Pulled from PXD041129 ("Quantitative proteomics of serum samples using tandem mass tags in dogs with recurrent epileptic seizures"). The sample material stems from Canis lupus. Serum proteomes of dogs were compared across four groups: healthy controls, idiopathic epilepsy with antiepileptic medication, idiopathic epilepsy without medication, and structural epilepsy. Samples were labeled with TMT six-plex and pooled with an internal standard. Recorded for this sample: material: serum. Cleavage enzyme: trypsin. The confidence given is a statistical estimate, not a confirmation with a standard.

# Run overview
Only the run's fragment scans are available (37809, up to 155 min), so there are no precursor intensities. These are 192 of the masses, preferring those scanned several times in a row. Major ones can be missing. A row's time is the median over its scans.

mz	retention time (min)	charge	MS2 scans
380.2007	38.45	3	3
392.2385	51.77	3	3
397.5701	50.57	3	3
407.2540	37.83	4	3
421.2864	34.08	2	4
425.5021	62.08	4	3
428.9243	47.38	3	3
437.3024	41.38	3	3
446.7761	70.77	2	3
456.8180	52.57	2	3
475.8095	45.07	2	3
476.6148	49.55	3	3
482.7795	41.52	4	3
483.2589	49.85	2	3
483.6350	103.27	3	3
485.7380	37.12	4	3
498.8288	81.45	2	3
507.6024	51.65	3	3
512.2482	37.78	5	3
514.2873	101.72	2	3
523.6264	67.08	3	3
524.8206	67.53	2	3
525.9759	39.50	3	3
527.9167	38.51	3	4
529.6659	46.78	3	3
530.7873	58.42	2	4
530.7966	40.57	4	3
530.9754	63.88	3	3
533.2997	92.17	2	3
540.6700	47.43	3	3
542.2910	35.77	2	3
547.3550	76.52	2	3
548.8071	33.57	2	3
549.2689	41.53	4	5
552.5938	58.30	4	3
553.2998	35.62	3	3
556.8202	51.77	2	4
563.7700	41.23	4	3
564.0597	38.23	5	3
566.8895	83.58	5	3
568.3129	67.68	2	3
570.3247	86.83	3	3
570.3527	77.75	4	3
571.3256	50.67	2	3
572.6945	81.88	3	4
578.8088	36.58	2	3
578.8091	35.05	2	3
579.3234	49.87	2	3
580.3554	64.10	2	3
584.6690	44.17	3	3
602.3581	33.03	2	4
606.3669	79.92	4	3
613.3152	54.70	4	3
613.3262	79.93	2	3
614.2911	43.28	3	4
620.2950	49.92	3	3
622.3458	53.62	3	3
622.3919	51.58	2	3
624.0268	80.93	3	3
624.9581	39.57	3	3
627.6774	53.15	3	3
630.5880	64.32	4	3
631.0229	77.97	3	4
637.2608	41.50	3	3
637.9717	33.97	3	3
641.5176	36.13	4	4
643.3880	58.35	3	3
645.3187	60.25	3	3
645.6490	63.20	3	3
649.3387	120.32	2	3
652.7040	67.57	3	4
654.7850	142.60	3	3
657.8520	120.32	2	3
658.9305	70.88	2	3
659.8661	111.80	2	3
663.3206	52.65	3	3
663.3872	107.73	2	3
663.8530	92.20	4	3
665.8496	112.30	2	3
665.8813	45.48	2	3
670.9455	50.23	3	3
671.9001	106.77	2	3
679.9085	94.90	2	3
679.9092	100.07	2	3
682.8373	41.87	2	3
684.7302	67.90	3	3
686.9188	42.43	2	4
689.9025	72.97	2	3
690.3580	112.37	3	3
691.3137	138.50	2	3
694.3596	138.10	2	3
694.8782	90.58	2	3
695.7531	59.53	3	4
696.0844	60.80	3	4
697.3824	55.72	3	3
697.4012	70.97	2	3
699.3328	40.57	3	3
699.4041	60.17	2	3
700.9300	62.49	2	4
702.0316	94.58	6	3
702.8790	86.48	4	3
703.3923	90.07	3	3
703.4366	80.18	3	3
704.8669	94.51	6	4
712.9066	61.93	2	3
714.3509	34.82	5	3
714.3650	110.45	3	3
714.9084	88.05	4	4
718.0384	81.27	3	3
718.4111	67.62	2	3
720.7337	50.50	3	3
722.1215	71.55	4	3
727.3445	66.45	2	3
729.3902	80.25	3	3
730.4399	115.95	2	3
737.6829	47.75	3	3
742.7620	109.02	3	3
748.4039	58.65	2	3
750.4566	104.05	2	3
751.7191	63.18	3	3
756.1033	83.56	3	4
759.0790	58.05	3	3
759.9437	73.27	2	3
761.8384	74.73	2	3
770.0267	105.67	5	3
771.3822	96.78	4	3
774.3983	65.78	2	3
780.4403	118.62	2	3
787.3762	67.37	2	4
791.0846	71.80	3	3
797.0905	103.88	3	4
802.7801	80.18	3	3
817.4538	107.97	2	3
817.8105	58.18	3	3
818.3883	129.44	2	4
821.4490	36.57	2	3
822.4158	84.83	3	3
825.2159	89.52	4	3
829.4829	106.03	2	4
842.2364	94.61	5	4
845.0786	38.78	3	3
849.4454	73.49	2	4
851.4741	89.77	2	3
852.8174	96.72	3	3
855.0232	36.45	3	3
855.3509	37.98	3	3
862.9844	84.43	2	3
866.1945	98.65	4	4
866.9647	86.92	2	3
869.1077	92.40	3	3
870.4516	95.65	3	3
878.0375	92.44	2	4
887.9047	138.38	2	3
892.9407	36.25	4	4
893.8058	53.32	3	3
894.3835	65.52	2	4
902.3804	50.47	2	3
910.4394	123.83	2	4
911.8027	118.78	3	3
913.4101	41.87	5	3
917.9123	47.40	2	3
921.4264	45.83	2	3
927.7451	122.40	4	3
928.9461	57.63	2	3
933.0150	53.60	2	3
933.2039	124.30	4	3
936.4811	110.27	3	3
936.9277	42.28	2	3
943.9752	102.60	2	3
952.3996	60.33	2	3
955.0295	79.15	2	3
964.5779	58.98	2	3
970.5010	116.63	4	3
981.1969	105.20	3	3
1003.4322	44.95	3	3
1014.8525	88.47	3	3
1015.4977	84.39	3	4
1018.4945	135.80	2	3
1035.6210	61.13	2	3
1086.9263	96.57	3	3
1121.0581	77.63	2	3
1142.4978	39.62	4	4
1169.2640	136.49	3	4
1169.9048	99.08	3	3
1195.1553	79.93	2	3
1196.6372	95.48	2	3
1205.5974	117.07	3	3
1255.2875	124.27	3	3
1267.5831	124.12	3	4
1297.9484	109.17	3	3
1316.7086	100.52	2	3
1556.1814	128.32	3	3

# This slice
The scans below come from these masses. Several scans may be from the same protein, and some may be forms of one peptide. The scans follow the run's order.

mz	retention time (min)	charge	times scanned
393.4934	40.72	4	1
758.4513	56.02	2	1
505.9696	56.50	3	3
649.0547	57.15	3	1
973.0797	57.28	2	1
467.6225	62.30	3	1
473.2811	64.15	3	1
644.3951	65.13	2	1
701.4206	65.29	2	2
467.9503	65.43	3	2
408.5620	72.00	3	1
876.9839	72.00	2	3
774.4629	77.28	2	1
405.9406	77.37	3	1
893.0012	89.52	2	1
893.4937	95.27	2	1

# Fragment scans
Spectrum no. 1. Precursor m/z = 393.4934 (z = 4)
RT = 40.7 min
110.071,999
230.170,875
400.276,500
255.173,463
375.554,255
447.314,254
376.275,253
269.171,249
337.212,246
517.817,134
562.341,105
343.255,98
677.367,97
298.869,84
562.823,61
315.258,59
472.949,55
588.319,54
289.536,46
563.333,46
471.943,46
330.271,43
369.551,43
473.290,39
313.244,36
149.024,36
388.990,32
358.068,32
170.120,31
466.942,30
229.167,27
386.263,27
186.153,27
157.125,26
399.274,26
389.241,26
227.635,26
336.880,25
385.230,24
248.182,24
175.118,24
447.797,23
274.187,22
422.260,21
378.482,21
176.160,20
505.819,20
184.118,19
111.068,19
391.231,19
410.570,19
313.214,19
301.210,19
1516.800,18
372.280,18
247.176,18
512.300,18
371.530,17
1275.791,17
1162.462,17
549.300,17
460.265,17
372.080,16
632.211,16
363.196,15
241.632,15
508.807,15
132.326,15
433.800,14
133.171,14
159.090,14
Peak identities:
- y1, 376.275
- y2, 447.314
- y3, 562.341
- y4, 677.367
- y5^2, 517.817
- y6^3, 391.231
- b1, 343.255
- b2, 400.276
- b3^2, 269.171
- b4^2, 447.797
- b4^3, 298.869
- b5^3, 337.212
- b6^2, 562.823
- b6^3, 375.554
- y5-18^2, 508.807
- a1, 315.258
- a2, 372.280
- prec-18^4, 388.990
- prec-17^4, 389.241
- int K[+229.1629]D, 473.290
- int K[+229.1629]DD, 588.319
- imm. H, 110.071
- cleaved tag, 230.170
Proposed sequence: [+229.1629]-LGHK[+229.1629]DDAK[+229.1629] - high

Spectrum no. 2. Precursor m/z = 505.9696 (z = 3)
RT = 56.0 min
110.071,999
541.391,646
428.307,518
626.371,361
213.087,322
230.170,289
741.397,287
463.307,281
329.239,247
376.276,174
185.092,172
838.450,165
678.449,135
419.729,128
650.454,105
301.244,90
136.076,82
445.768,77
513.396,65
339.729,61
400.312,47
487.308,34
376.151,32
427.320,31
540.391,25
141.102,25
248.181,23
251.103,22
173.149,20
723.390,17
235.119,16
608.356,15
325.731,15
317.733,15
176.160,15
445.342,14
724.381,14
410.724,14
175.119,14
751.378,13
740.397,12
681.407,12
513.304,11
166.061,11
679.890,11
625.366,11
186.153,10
Peak identities:
- y1, 376.276
- y2, 463.307
- y3, 626.371
- y4, 741.397
- y5, 838.450
- y5^2, 419.729
- b1, 329.239
- b2, 428.307
- b3, 541.391
- b4, 678.449
- b4^2, 339.729
- b6^2, 445.768
- y3-18, 608.356
- y4-18, 723.390
- y5-18^2, 410.724
- a1, 301.244
- a2, 400.312
- a3, 513.396
- a4, 650.454
- int PD-28, 185.092
- int PD, 213.087
- int HP, 235.119
- int YS, 251.103
- int PDY, 376.151
- imm. H, 110.071
- imm. Y, 136.076
- cleaved tag, 230.170
Proposed sequence: [+229.1629]-VVLHPDYSK[+229.1629] - high

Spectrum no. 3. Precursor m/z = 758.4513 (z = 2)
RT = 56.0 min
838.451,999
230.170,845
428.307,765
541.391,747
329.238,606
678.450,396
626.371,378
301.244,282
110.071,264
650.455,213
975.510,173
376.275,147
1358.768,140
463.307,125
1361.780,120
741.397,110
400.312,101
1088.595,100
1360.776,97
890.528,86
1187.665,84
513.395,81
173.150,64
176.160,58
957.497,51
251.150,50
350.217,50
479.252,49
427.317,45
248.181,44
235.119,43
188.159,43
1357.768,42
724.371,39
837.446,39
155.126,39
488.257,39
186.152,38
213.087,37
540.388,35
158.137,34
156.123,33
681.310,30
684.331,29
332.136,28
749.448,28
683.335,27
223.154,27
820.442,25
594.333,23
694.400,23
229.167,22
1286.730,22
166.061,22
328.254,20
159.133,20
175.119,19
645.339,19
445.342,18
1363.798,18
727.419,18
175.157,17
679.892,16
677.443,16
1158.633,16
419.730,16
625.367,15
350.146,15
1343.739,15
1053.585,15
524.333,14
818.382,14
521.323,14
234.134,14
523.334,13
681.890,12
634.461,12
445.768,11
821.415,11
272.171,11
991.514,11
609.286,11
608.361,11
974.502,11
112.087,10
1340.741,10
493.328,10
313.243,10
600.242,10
The same neutral mass as scan 2, in a different charge state and at about the same time. The peaks in common include scan 2's b4, b6^2, y1, y2, y3, y4, y5 and y5^2.
Peak identities:
- y1, 376.275
- y2, 463.307
- y3, 626.371
- y4, 741.397
- y5, 838.451
- y5^2, 419.730
- y6, 975.510
- y6^2, 488.257
- y7, 1088.595
- y8, 1187.665
- y8^2, 594.333
- b1, 329.238
- b2, 428.307
- b3, 541.391
- b4, 678.450
- b6, 890.528
- b6^2, 445.768
- b7, 1053.585
- y3-18, 608.361
- y4-17, 724.371
- y5-18, 820.442
- y6-18, 957.497
- y6-18^2, 479.252
- a1, 301.244
- a2, 400.312
- a3, 513.395
- a4, 650.455
- prec-18^2, 749.448
- int PD, 213.087
- int LH-28, 223.154
- int HP, 235.119
- int LH, 251.150
- int HPD, 350.146
- int VLH, 350.217
- imm. H, 110.071
- cleaved tag, 230.170
Proposed sequence: [+229.1629]-VVLHPDYSK[+229.1629] - high

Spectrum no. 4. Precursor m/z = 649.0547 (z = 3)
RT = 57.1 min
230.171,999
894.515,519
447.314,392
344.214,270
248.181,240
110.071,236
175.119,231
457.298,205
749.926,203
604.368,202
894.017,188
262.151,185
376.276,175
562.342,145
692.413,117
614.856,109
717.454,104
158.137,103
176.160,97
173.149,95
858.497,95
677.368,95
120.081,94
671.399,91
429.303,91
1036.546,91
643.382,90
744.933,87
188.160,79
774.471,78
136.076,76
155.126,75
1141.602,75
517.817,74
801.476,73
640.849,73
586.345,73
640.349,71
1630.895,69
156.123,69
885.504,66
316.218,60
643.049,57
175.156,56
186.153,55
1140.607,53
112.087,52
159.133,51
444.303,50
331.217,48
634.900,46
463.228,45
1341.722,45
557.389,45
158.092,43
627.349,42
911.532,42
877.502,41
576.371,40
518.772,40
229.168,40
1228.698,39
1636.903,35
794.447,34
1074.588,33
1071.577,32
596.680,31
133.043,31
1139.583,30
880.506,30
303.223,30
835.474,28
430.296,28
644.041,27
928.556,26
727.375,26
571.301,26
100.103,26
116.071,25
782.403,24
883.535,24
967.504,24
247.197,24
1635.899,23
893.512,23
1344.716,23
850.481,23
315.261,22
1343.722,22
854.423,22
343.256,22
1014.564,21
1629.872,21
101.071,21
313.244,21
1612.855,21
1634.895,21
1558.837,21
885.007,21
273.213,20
Against scan 1, this peptide measures about 374.20 Da heavier. Recurring here: scan 1's y1, y2, y3, y4 and y5^2. Shifted by that mass, divided by the ion's charge: that scan's b1 to 717.454 (b4 here), b2 to 774.471 (b5 here), b4^2 to 634.900 (b7^2 here), b6^2 to 749.926 (b9^2 here).
Peak identities:
- y1, 376.276
- y2, 447.314
- y3, 562.342
- y4, 677.368
- y5^2, 517.817
- y6^2, 586.345
- y7, 1228.698
- y7^2, 614.856
- y8^2, 671.399
- y9^2, 744.933
- y10^2, 801.476
- b1, 344.214
- b2, 457.298
- b3, 604.368
- b4, 717.454
- b5, 774.471
- b6, 911.532
- b7^2, 634.900
- b8^2, 692.413
- b9^2, 749.926
- a1, 316.218
- a2, 429.303
- a3, 576.371
- a6, 883.535
- prec-18^3, 643.049
- prec-17^3, 643.382
- imm. H, 110.071
- imm. F, 120.081
- cleaved tag, 230.171
Proposed sequence: [+229.1629]-NLFLGHK[+229.1629]DDAK[+229.1629] - high

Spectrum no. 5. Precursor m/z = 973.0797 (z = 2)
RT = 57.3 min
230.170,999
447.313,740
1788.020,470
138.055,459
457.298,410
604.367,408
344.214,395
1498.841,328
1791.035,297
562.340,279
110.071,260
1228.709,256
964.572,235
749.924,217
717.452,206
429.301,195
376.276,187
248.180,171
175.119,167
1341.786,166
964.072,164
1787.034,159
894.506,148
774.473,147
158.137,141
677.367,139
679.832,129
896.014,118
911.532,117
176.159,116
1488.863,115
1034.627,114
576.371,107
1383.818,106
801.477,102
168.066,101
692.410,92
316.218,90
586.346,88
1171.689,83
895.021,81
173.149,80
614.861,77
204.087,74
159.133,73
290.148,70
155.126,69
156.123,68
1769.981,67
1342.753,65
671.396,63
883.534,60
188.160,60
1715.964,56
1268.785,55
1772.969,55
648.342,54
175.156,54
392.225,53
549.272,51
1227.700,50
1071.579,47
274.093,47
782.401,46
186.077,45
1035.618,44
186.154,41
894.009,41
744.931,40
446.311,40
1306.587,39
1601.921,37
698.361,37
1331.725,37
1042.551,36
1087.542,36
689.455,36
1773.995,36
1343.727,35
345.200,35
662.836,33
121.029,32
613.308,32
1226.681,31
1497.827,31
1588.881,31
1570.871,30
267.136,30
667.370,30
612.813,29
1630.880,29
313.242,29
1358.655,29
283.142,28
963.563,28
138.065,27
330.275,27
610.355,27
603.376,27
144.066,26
Same neutral mass as scan 4, at another charge and at about the same time. Recurring here: scan 4's y3, y4, y6^2, y7, y7^2, y8^2, y9^2 and y10^2.
Peak identities:
- y1, 376.276
- y2, 447.313
- y3, 562.340
- y4, 677.367
- y5, 1034.627
- y6, 1171.689
- y6^2, 586.346
- y7, 1228.709
- y7^2, 614.861
- y8, 1341.786
- y8^2, 671.396
- y9, 1488.863
- y9^2, 744.931
- y10^2, 801.477
- b1, 344.214
- b2, 457.298
- b3, 604.367
- b4, 717.452
- b5, 774.473
- b6, 911.532
- b7, 1268.785
- b8, 1383.818
- b8^2, 692.410
- b9, 1498.841
- b9^2, 749.924
- b6-17, 894.506
- a1, 316.218
- a2, 429.301
- a3, 576.371
- a4, 689.455
- a6, 883.534
- prec-18^2, 964.072
- prec-17^2, 964.572
- int HK[+229.1629]D, 610.355
- int GHK[+229.1629]D, 667.370
- imm. H, 110.071
- cleaved tag, 230.170
Proposed sequence: [+229.1629]-NLFLGHK[+229.1629]DDAK[+229.1629] - high

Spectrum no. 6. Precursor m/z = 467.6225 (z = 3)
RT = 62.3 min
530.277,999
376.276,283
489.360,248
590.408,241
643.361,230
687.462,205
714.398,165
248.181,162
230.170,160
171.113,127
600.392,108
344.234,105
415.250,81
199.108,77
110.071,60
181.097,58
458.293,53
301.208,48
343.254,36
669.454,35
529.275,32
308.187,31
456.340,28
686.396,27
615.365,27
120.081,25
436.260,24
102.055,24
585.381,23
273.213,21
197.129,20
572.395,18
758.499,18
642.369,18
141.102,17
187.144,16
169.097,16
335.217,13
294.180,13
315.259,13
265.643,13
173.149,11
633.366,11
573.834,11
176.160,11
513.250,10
Peak identities:
- y1, 376.276
- y2, 489.360
- y3, 590.408
- y4, 687.462
- y4^2, 344.234
- y5, 758.499
- b1, 301.208
- b2, 415.250
- b3, 530.277
- b4, 643.361
- b5, 714.398
- y3-18, 572.395
- y4-18, 669.454
- b3-17, 513.250
- a1, 273.213
- a4, 615.365
- int AP-28, 141.102
- int AP, 169.097
- int PT-28, 171.113
- int PT-18, 181.097
- int PT, 199.108
- cleaved tag, 230.170
Proposed sequence: [+229.1629]-ANDIAPTLK[+229.1629] - high

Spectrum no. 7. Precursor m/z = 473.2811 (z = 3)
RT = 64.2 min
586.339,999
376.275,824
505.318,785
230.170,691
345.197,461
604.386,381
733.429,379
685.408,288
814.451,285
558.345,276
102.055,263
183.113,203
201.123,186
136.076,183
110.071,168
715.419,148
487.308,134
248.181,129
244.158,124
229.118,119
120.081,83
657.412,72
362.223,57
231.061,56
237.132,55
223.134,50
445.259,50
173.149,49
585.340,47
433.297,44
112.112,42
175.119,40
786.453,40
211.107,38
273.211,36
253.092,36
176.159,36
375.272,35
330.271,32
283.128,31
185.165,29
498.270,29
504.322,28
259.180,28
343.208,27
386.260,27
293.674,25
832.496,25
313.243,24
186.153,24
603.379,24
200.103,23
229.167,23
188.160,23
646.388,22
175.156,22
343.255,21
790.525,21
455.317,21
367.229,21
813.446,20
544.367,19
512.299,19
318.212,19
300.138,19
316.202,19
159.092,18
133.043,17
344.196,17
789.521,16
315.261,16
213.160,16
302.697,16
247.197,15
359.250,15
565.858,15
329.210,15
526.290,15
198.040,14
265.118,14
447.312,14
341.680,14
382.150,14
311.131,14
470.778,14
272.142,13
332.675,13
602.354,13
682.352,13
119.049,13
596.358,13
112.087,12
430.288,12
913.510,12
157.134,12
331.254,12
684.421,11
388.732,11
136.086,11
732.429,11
Peak identities:
- y1, 376.275
- y2, 505.318
- y3, 604.386
- y3^2, 302.697
- y4, 733.429
- y5, 832.496
- b1, 345.197
- b3, 586.339
- b4, 685.408
- b5, 814.451
- b6, 913.510
- y1-17, 359.250
- y2-18, 487.308
- y2-18^2, 244.158
- y4-18, 715.419
- a2, 445.259
- a3, 558.345
- a4, 657.412
- a5, 786.453
- int LV-28, 185.165
- int VE-28, 201.123
- int VE-18, 211.107
- int LV, 213.160
- int VE, 229.118
- imm. E, 102.055
- cleaved tag, 230.170
Proposed sequence: [+229.1629]-N[+0.9840]QLVEVEK[+229.1629] - high

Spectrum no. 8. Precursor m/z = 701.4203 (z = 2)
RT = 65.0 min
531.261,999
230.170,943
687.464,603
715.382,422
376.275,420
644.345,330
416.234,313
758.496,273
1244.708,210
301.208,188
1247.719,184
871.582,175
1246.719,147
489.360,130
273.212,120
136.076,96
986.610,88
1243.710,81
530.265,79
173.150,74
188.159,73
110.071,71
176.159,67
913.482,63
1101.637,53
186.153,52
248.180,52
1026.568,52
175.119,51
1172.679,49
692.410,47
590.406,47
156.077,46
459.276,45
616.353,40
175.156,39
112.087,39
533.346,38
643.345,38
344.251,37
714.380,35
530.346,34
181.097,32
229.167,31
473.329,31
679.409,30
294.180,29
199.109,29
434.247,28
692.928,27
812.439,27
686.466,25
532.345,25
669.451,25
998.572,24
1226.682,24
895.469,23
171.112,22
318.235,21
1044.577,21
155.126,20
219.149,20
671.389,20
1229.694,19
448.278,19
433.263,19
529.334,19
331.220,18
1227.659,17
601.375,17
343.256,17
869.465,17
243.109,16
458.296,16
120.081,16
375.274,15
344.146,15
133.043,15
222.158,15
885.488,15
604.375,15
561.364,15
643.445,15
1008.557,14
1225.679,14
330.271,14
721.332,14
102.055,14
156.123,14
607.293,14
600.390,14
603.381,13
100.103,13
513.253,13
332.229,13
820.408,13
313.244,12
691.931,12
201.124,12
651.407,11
Relative to scan 6, the neutral mass is about 0.98 Da heavier. The peaks in common include scan 6's b1, y1, y2, y3, y4 and y5. Shifted by that mass: that scan's b2 to 416.234, b3 to 531.261, b4 to 644.345, b5 to 715.382.
Peak identities:
- y1, 376.275
- y2, 489.360
- y3, 590.406
- y4, 687.464
- y5, 758.496
- y6, 871.582
- y7, 986.610
- y8, 1101.637
- b1, 301.208
- b2, 416.234
- b3, 531.261
- b4, 644.345
- b5, 715.382
- b6, 812.439
- b7, 913.482
- b8, 1026.568
- y4-18, 669.451
- b3-18, 513.253
- b7-18, 895.469
- b8-18, 1008.557
- a1, 273.212
- a4, 616.353
- a7, 885.488
- a8, 998.572
- prec-18^2, 692.410
- int PT-28, 171.112
- int PT-18, 181.097
- int PT, 199.109
- int N[+0.9840]DI, 344.146
- cleaved tag, 230.170
Proposed sequence: [+229.1629]-AN[+0.9840]DIAPTLK[+229.1629] - high

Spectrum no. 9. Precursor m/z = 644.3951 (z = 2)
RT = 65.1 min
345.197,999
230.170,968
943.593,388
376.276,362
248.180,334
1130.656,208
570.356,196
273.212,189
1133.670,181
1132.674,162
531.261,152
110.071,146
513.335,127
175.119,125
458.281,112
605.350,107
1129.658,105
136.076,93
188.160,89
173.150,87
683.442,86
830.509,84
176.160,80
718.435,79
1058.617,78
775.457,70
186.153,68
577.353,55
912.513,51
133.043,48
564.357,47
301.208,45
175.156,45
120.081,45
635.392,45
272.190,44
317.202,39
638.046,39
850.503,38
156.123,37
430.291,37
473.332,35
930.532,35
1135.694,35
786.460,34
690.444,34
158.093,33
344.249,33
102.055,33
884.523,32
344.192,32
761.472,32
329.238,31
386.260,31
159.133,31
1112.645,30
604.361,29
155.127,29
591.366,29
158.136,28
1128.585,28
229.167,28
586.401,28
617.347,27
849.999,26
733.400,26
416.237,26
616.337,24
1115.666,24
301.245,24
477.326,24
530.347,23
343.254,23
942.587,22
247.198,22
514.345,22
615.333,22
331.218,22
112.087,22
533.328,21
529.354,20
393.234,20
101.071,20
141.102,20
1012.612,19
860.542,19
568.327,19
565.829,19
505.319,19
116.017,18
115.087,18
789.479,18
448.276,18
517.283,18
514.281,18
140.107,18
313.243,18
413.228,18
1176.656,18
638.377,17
Peak identities:
- y1, 376.276
- y2, 513.335
- y3, 570.356
- y4, 683.442
- y5, 830.509
- y6, 943.593
- b1, 345.197
- b2, 458.281
- b3, 605.350
- b4, 718.435
- b5, 775.457
- b6, 912.513
- a1, 317.202
- a2, 430.291
- a3, 577.353
- a6, 884.523
- prec-18^2, 635.392
- imm. H, 110.071
- imm. F, 120.081
- cleaved tag, 230.170
Proposed sequence: [+229.1629]-N[+0.9840]LFLGHK[+229.1629] - high

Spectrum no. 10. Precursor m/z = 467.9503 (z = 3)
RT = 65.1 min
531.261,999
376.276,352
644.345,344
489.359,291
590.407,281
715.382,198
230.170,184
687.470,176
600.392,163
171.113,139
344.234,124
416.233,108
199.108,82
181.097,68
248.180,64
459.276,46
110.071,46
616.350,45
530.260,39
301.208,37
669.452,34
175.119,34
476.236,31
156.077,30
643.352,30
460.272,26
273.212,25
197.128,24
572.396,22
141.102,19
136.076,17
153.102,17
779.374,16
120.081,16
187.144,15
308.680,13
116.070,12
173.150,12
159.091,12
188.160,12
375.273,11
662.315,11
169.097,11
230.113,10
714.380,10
The same neutral mass as scan 8, at another charge and at about the same time. Recurring here: scan 8's b1, b2, b3, b4, b5, y1, y2 and y3.
Peak identities:
- y1, 376.276
- y2, 489.359
- y3, 590.407
- y4^2, 344.234
- b1, 301.208
- b2, 416.233
- b3, 531.261
- b4, 644.345
- b5, 715.382
- y3-18, 572.396
- y4-18, 669.452
- a1, 273.212
- a4, 616.350
- int AP-28, 141.102
- int AP, 169.097
- int PT-28, 171.113
- int PT-18, 181.097
- int PT, 199.108
- cleaved tag, 230.170
Proposed sequence: [+229.1629]-AN[+0.9840]DIAPTLK[+229.1629] - high

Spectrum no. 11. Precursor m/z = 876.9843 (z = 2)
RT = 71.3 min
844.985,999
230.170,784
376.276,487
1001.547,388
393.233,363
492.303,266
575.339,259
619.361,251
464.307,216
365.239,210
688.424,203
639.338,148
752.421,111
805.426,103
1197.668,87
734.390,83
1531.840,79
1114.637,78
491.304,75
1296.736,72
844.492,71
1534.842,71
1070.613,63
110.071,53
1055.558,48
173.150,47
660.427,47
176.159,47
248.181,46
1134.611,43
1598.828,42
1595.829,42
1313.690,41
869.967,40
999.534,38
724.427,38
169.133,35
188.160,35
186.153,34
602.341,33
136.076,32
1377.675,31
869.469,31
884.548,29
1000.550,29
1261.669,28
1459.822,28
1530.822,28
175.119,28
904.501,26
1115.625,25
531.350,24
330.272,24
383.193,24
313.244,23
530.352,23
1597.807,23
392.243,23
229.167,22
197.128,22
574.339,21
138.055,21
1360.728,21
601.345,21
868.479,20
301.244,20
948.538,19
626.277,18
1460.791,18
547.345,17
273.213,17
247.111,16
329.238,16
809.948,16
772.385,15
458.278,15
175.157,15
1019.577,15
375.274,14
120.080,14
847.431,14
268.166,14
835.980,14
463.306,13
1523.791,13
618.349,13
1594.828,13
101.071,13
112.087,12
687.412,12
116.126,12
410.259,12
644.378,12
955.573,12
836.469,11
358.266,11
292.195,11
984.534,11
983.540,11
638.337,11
Peak identities:
- y1, 376.276
- y2, 491.304
- y3, 619.361
- y4, 734.390
- y5, 805.426
- y6, 904.501
- y7, 1001.547
- y8, 1114.637
- y9, 1261.669
- y10, 1360.728
- b1, 393.233
- b2, 492.303
- b3, 639.338
- b4, 752.421
- b6, 948.538
- b7, 1019.577
- b8, 1134.611
- y1-18, 358.266
- y3-18, 601.345
- y3-17, 602.341
- y7-18, 983.540
- y9-64, 1197.668
- y10-64, 1296.736
- b3-64, 575.339
- b4-64, 688.424
- b6-64, 884.548
- b8-64, 1070.613
- b10-64, 1313.690
- a1, 365.239
- a2, 464.307
- a4, 724.427
- prec-64^2, 844.985
- prec-17^2, 868.479
- int PV-28, 169.133
- int PV, 197.128
- int VM[+15.9949], 247.111
- int PVA, 268.166
- int PVAD, 383.193
- int PVADQD, 626.277
- imm. Q, 101.071
- imm. Y, 136.076
- cleaved tag, 230.170
Proposed sequence: [+229.1629]-YVM[+15.9949]LPVADQDK[+229.1629] - high

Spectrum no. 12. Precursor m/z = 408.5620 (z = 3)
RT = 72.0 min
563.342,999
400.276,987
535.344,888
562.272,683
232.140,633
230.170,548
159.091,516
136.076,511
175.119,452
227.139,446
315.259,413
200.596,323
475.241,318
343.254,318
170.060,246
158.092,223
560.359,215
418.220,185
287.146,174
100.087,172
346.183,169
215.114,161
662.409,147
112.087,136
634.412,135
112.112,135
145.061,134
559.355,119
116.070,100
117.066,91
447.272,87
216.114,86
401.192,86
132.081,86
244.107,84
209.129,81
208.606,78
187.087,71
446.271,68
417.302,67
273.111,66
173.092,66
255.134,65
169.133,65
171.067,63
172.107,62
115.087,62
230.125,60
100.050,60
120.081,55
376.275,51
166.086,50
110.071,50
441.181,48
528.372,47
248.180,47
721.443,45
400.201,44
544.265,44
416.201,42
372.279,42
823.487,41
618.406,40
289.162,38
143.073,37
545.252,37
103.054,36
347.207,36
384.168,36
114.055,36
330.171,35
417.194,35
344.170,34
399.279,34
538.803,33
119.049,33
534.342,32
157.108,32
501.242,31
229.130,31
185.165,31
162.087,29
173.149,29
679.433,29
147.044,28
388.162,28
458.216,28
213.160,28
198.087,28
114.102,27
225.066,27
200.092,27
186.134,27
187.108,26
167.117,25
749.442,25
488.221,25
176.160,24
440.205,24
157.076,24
Peak identities:
- y1, 175.119
- y2, 232.140
- y3, 418.220
- y4, 475.241
- y5, 562.272
- b1, 343.254
- b2, 400.276
- b3, 563.342
- b4, 662.409
- b5, 749.442
- y1-18, 157.108
- y1-17, 158.092
- y2-17, 215.114
- y3-17, 401.192
- y4-17, 458.216
- y5-18, 544.265
- y5-17, 545.252
- a1, 315.259
- a2, 372.279
- a3, 535.344
- a4, 634.412
- a5, 721.443
- int SG-28, 117.066
- int SG, 145.061
- int VS, 187.108
- int GW-28, 216.114
- int GW, 244.107
- int SGWG, 388.162
- imm. R-17, 112.087
- imm. Y, 136.076
- imm. W, 159.091
- cleaved tag, 230.170
Proposed sequence: [+229.1629]-IGYVSGWGR - high

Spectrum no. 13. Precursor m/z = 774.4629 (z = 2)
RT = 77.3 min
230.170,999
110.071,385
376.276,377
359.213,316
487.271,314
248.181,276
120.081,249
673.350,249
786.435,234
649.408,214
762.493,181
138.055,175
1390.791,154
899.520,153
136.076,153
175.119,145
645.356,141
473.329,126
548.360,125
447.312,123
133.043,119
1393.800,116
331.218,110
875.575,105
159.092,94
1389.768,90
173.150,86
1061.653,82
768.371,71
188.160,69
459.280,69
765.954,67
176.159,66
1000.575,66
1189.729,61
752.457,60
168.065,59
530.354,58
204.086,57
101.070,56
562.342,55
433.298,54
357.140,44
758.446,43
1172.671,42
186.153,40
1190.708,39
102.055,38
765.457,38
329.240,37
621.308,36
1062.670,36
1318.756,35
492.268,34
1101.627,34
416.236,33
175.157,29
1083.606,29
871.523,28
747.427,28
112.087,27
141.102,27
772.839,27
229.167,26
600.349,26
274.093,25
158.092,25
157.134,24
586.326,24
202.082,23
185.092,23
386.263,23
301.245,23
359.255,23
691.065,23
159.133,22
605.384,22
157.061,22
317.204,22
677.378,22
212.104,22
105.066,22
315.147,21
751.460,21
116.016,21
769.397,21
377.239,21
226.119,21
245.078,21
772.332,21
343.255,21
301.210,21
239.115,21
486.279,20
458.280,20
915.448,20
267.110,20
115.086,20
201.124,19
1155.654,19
Peak identities:
- y1, 376.276
- y2, 447.312
- y3, 548.360
- y4, 649.408
- y5, 762.493
- y6, 875.575
- y7, 1061.653
- b1, 359.213
- b2, 487.271
- b3, 673.350
- b4, 786.435
- b5, 899.520
- b6, 1000.575
- y3-18, 530.354
- b7-18, 1083.606
- a1, 331.218
- a2, 459.280
- a3, 645.356
- a5, 871.523
- prec-18^2, 765.457
- prec-17^2, 765.954
- int QW, 315.147
- imm. Q, 101.070
- imm. E, 102.055
- imm. W, 159.092
- cleaved tag, 230.170
Proposed sequence: [+229.1629]-EQWLLTTAK[+229.1629] - high

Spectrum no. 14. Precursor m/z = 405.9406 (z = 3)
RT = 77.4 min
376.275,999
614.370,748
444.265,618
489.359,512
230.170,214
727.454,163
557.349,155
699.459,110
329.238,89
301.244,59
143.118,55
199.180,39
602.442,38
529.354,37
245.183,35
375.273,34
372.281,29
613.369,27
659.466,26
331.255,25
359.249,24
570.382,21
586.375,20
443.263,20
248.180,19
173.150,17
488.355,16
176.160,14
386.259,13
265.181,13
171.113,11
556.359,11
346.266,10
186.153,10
Peak identities:
- y1, 376.275
- y2, 489.359
- y2^2, 245.183
- y3, 602.442
- y4, 659.466
- b1, 329.238
- b2, 444.265
- b3, 557.349
- b4, 614.370
- b5, 727.454
- y1-17, 359.249
- a1, 301.244
- a3, 529.354
- a4, 586.375
- a5, 699.459
- int IG-28, 143.118
- int IG, 171.113
- cleaved tag, 230.170
Proposed sequence: [+229.1629]-VDIGLIK[+229.1629] - high

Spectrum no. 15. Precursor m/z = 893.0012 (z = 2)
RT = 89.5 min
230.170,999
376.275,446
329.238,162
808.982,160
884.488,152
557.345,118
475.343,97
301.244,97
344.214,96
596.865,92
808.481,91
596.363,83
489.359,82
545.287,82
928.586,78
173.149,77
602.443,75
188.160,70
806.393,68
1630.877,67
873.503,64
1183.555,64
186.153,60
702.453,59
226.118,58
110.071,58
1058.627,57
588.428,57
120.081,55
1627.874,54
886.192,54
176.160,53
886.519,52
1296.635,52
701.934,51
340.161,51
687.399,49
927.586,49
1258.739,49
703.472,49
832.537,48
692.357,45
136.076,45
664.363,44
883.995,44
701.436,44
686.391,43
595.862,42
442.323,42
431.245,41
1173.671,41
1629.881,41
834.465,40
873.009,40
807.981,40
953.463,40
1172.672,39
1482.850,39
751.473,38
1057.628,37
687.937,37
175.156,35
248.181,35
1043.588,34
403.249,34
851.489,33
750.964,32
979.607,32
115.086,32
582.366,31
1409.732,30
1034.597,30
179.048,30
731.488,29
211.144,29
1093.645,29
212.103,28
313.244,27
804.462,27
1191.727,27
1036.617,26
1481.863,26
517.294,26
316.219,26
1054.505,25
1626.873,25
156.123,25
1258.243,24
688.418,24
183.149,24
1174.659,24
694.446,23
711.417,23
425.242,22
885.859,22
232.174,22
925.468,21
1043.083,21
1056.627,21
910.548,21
Peak identities:
- y1, 376.275
- y2, 489.359
- y3, 602.443
- y4, 731.488
- y5, 832.537
- y6, 979.607
- y7, 1093.645
- b1, 344.214
- b2, 431.245
- b3, 545.287
- b4, 692.357
- b5, 806.393
- b6, 953.463
- b7, 1054.505
- b8, 1183.555
- b9, 1296.635
- b10, 1409.732
- a1, 316.219
- a2, 403.249
- a3, 517.294
- a4, 664.363
- a6, 925.468
- prec-18^2, 883.995
- prec-17^2, 884.488
- imm. F, 120.081
- cleaved tag, 230.170
Proposed sequence: [+229.1629]-NSNFNFTELLK[+229.1629] - high

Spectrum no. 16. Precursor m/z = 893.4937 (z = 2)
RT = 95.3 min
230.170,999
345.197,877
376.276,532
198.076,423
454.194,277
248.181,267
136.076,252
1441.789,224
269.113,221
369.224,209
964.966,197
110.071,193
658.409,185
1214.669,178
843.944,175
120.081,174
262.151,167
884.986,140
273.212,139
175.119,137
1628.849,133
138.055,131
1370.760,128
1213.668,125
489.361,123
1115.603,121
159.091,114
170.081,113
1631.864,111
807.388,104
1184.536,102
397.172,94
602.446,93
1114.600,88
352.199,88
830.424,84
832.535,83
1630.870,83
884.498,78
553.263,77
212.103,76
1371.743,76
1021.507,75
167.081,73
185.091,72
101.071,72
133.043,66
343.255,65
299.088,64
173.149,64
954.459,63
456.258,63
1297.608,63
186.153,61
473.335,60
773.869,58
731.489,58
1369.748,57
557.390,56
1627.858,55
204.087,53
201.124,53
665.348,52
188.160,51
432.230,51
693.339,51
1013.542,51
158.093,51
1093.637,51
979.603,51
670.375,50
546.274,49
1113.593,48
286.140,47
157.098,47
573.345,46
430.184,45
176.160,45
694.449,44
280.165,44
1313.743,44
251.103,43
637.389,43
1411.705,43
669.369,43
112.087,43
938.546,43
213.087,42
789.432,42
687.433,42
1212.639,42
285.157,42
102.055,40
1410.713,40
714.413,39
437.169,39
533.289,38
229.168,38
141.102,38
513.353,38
Relative to scan 15, this peptide measures about 0.98 Da heavier. Recurring here: that scan's y1, y2, y3, y4, y5, y6 and y7. Shifted by that mass: scan 15's b1 to 345.197, b2 to 432.230, b3 to 546.274, b4 to 693.339, b5 to 807.388.
Peak identities:
- y1, 376.276
- y2, 489.361
- y3, 602.446
- y4, 731.489
- y5, 832.535
- y6, 979.603
- y7, 1093.637
- y10, 1441.789
- b1, 345.197
- b2, 432.230
- b3, 546.274
- b4, 693.339
- b5, 807.388
- b6, 954.459
- b8, 1184.536
- b10, 1410.713
- y9-17^2, 669.369
- a4, 665.348
- prec-18^2, 884.498
- prec-17^2, 884.986
- imm. E, 102.055
- imm. F, 120.081
- cleaved tag, 230.170
- b10+i, 1411.705
Proposed sequence: [+229.1629]-N[+0.9840]SNFNFTELLK[+229.1629] - high

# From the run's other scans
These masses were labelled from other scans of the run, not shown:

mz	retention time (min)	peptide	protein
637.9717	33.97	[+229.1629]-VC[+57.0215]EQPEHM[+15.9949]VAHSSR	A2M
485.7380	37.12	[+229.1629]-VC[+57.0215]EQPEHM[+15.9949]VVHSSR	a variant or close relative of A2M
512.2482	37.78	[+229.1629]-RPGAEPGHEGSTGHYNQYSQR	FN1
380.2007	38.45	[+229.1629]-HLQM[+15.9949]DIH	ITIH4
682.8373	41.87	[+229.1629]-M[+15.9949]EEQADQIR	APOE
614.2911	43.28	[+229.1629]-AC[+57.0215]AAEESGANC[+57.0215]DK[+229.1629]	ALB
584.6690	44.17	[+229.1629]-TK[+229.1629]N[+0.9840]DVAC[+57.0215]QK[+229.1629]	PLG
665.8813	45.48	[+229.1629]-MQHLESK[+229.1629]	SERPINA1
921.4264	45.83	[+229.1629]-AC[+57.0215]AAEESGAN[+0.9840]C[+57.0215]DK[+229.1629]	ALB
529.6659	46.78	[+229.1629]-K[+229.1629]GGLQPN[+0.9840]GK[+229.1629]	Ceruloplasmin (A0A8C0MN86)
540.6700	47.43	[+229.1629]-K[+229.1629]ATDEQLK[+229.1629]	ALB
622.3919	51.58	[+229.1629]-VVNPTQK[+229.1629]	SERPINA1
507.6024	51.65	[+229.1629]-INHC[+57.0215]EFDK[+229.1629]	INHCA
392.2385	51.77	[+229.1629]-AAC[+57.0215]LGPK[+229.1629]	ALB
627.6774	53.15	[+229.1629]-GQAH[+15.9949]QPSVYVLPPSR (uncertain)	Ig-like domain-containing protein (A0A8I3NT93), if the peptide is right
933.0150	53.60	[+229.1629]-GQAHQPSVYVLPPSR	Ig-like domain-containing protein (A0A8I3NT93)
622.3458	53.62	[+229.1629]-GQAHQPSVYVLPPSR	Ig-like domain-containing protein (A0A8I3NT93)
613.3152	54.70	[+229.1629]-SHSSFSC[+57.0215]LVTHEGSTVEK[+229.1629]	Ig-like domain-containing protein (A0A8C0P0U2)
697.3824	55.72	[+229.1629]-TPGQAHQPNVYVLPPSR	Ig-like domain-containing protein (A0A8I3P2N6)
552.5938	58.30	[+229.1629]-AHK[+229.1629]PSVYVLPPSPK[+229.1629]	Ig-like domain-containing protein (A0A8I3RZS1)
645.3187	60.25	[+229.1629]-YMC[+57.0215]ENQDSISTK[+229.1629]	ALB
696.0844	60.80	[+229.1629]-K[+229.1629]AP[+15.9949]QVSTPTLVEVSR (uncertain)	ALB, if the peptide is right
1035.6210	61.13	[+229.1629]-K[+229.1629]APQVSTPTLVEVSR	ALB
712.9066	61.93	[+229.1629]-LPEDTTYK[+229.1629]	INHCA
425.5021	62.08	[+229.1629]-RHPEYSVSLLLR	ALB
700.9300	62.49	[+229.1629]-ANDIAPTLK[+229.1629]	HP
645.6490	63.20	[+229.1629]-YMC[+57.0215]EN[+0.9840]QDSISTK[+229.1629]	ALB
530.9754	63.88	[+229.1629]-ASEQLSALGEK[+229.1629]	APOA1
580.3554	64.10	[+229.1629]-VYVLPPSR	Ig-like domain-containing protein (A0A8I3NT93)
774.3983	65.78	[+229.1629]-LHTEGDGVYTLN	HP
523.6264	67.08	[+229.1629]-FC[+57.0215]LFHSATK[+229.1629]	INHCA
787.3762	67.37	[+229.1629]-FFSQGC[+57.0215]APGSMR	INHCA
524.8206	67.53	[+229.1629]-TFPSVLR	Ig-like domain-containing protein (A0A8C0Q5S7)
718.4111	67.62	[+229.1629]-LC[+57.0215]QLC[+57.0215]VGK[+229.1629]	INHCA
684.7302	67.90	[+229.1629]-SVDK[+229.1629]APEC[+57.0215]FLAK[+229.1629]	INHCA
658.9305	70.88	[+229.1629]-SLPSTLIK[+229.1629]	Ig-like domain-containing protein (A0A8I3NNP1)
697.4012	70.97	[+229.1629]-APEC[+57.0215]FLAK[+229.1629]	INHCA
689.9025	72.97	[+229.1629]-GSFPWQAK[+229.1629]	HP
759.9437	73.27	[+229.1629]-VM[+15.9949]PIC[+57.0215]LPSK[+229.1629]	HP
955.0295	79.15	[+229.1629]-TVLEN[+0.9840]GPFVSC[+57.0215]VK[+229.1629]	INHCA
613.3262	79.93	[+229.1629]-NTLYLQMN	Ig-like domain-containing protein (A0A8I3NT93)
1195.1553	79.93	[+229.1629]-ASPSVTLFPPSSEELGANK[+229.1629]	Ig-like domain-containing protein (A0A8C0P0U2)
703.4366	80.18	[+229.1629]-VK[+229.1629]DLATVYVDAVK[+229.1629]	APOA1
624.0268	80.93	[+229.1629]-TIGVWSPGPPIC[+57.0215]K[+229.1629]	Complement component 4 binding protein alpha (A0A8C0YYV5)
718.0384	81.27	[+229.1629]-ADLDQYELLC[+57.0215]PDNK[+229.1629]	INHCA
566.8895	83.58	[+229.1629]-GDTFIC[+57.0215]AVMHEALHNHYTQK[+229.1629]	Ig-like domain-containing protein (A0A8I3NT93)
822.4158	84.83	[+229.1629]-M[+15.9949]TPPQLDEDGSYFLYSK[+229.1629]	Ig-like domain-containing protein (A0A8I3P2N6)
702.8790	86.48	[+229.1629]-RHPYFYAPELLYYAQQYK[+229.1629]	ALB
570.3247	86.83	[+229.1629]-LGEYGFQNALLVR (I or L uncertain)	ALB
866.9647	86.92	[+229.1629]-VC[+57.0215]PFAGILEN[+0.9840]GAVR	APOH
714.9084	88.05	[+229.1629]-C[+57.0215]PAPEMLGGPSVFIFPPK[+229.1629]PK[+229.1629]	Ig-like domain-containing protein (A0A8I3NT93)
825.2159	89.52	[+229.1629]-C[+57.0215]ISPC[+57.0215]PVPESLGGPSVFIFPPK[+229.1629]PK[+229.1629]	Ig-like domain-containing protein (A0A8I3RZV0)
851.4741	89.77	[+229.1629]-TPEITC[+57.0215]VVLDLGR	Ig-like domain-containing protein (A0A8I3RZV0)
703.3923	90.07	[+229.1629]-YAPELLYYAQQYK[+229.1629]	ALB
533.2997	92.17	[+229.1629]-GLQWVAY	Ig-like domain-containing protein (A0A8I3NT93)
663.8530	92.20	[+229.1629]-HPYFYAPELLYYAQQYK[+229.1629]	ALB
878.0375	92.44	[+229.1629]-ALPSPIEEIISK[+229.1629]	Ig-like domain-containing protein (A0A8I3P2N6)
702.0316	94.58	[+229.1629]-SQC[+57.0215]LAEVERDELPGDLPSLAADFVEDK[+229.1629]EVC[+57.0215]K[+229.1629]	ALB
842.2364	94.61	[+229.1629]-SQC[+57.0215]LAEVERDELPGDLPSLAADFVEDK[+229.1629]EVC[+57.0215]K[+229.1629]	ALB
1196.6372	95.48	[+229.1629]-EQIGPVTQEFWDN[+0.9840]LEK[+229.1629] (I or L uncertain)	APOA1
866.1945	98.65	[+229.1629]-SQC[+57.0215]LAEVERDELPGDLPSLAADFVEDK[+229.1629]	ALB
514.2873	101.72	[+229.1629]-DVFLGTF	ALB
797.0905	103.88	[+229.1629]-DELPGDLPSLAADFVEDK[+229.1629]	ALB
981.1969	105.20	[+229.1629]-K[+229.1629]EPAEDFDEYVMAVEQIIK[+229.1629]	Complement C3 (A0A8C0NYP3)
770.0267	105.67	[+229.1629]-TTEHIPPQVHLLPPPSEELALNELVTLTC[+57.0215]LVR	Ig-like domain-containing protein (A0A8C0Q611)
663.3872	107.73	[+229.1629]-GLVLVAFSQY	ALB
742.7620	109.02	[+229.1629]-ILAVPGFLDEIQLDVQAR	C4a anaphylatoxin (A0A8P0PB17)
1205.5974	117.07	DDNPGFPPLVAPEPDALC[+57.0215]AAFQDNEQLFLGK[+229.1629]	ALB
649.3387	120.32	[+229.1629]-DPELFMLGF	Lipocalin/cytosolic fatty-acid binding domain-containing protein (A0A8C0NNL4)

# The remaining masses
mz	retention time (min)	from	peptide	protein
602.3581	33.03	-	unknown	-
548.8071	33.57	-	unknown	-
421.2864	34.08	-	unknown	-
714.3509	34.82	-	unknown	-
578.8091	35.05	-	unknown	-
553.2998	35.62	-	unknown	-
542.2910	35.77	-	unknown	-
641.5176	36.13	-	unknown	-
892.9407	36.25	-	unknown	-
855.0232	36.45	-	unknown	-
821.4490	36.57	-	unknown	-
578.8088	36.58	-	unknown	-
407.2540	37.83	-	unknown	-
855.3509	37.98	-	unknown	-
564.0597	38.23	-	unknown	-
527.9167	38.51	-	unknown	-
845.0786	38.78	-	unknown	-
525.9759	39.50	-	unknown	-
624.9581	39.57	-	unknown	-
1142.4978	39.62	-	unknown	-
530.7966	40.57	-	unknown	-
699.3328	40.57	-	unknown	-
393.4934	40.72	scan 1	[+229.1629]-LGHK[+229.1629]DDAK[+229.1629]	HP
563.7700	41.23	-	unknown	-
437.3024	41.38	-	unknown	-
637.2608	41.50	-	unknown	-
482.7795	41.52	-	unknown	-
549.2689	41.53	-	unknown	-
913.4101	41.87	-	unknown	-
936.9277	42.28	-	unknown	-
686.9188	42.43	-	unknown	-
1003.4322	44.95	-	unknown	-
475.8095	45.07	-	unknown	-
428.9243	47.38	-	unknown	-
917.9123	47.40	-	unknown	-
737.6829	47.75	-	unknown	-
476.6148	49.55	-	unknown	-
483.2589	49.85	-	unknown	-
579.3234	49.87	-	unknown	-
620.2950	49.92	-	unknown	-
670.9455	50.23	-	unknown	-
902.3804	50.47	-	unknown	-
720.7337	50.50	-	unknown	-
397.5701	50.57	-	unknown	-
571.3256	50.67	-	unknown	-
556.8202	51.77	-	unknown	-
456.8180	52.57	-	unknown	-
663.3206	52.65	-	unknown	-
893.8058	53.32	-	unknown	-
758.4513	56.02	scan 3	[+229.1629]-VVLHPDYSK[+229.1629]	HP
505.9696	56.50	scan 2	[+229.1629]-VVLHPDYSK[+229.1629]	HP
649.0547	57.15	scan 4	[+229.1629]-NLFLGHK[+229.1629]DDAK[+229.1629]	HP
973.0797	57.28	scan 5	[+229.1629]-NLFLGHK[+229.1629]DDAK[+229.1629]	HP
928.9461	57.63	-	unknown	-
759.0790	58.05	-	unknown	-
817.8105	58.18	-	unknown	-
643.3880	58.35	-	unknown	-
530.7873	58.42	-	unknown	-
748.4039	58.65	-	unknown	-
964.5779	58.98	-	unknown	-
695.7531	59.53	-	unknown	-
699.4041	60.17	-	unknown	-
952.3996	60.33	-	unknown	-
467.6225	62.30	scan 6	[+229.1629]-ANDIAPTLK[+229.1629]	HP
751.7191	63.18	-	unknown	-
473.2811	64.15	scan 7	[+229.1629]-N[+0.9840]QLVEVEK[+229.1629]	HP
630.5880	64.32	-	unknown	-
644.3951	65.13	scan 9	[+229.1629]-N[+0.9840]LFLGHK[+229.1629]	HP
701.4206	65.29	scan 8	[+229.1629]-AN[+0.9840]DIAPTLK[+229.1629]	HP
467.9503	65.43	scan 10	[+229.1629]-AN[+0.9840]DIAPTLK[+229.1629]	HP
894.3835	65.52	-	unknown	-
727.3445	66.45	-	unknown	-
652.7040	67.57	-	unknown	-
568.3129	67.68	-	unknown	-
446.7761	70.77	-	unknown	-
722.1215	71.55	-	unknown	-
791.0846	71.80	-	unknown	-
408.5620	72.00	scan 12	[+229.1629]-IGYVSGWGR	HP
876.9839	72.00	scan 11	[+229.1629]-YVM[+15.9949]LPVADQDK[+229.1629]	HP
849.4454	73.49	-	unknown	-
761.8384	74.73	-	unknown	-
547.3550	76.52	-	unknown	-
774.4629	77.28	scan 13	[+229.1629]-EQWLLTTAK[+229.1629]	HP
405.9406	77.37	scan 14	[+229.1629]-VDIGLIK[+229.1629]	HP
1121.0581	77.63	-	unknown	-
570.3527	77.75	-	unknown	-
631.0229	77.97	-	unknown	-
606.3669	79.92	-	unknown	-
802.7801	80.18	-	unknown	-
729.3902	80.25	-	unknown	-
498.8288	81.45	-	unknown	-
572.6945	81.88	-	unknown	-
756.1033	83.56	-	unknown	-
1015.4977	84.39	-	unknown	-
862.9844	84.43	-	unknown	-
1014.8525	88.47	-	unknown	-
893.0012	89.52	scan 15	[+229.1629]-NSNFNFTELLK[+229.1629]	HP
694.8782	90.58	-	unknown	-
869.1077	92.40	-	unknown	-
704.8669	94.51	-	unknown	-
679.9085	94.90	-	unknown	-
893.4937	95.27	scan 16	[+229.1629]-N[+0.9840]SNFNFTELLK[+229.1629]	HP
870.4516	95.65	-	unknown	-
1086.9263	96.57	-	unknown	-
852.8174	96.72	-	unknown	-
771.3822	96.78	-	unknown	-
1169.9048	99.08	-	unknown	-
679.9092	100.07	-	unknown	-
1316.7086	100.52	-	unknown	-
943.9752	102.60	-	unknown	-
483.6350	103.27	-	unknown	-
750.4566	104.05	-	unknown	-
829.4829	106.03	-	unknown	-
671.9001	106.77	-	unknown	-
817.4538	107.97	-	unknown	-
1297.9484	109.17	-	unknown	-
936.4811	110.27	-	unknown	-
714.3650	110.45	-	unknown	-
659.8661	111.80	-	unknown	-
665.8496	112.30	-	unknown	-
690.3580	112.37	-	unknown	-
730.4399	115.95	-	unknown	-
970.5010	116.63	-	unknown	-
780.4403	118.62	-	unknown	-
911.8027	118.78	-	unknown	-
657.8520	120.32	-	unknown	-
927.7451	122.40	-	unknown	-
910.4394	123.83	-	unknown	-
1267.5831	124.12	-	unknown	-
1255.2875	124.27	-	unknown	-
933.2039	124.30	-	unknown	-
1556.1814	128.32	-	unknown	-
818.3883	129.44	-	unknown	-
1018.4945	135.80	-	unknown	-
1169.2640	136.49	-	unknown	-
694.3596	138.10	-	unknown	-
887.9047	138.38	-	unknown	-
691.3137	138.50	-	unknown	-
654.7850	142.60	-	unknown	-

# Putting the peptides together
- Scans 1, 2, 3, 4, 5, 6, 7, 8, 9, 10, 11, 12, 13, 14, 15 and 16: 11 peptides of Haptoglobin (HP, P19006). These scans cover residues 117-145, 151-174 and 201-231 of its 329 residues.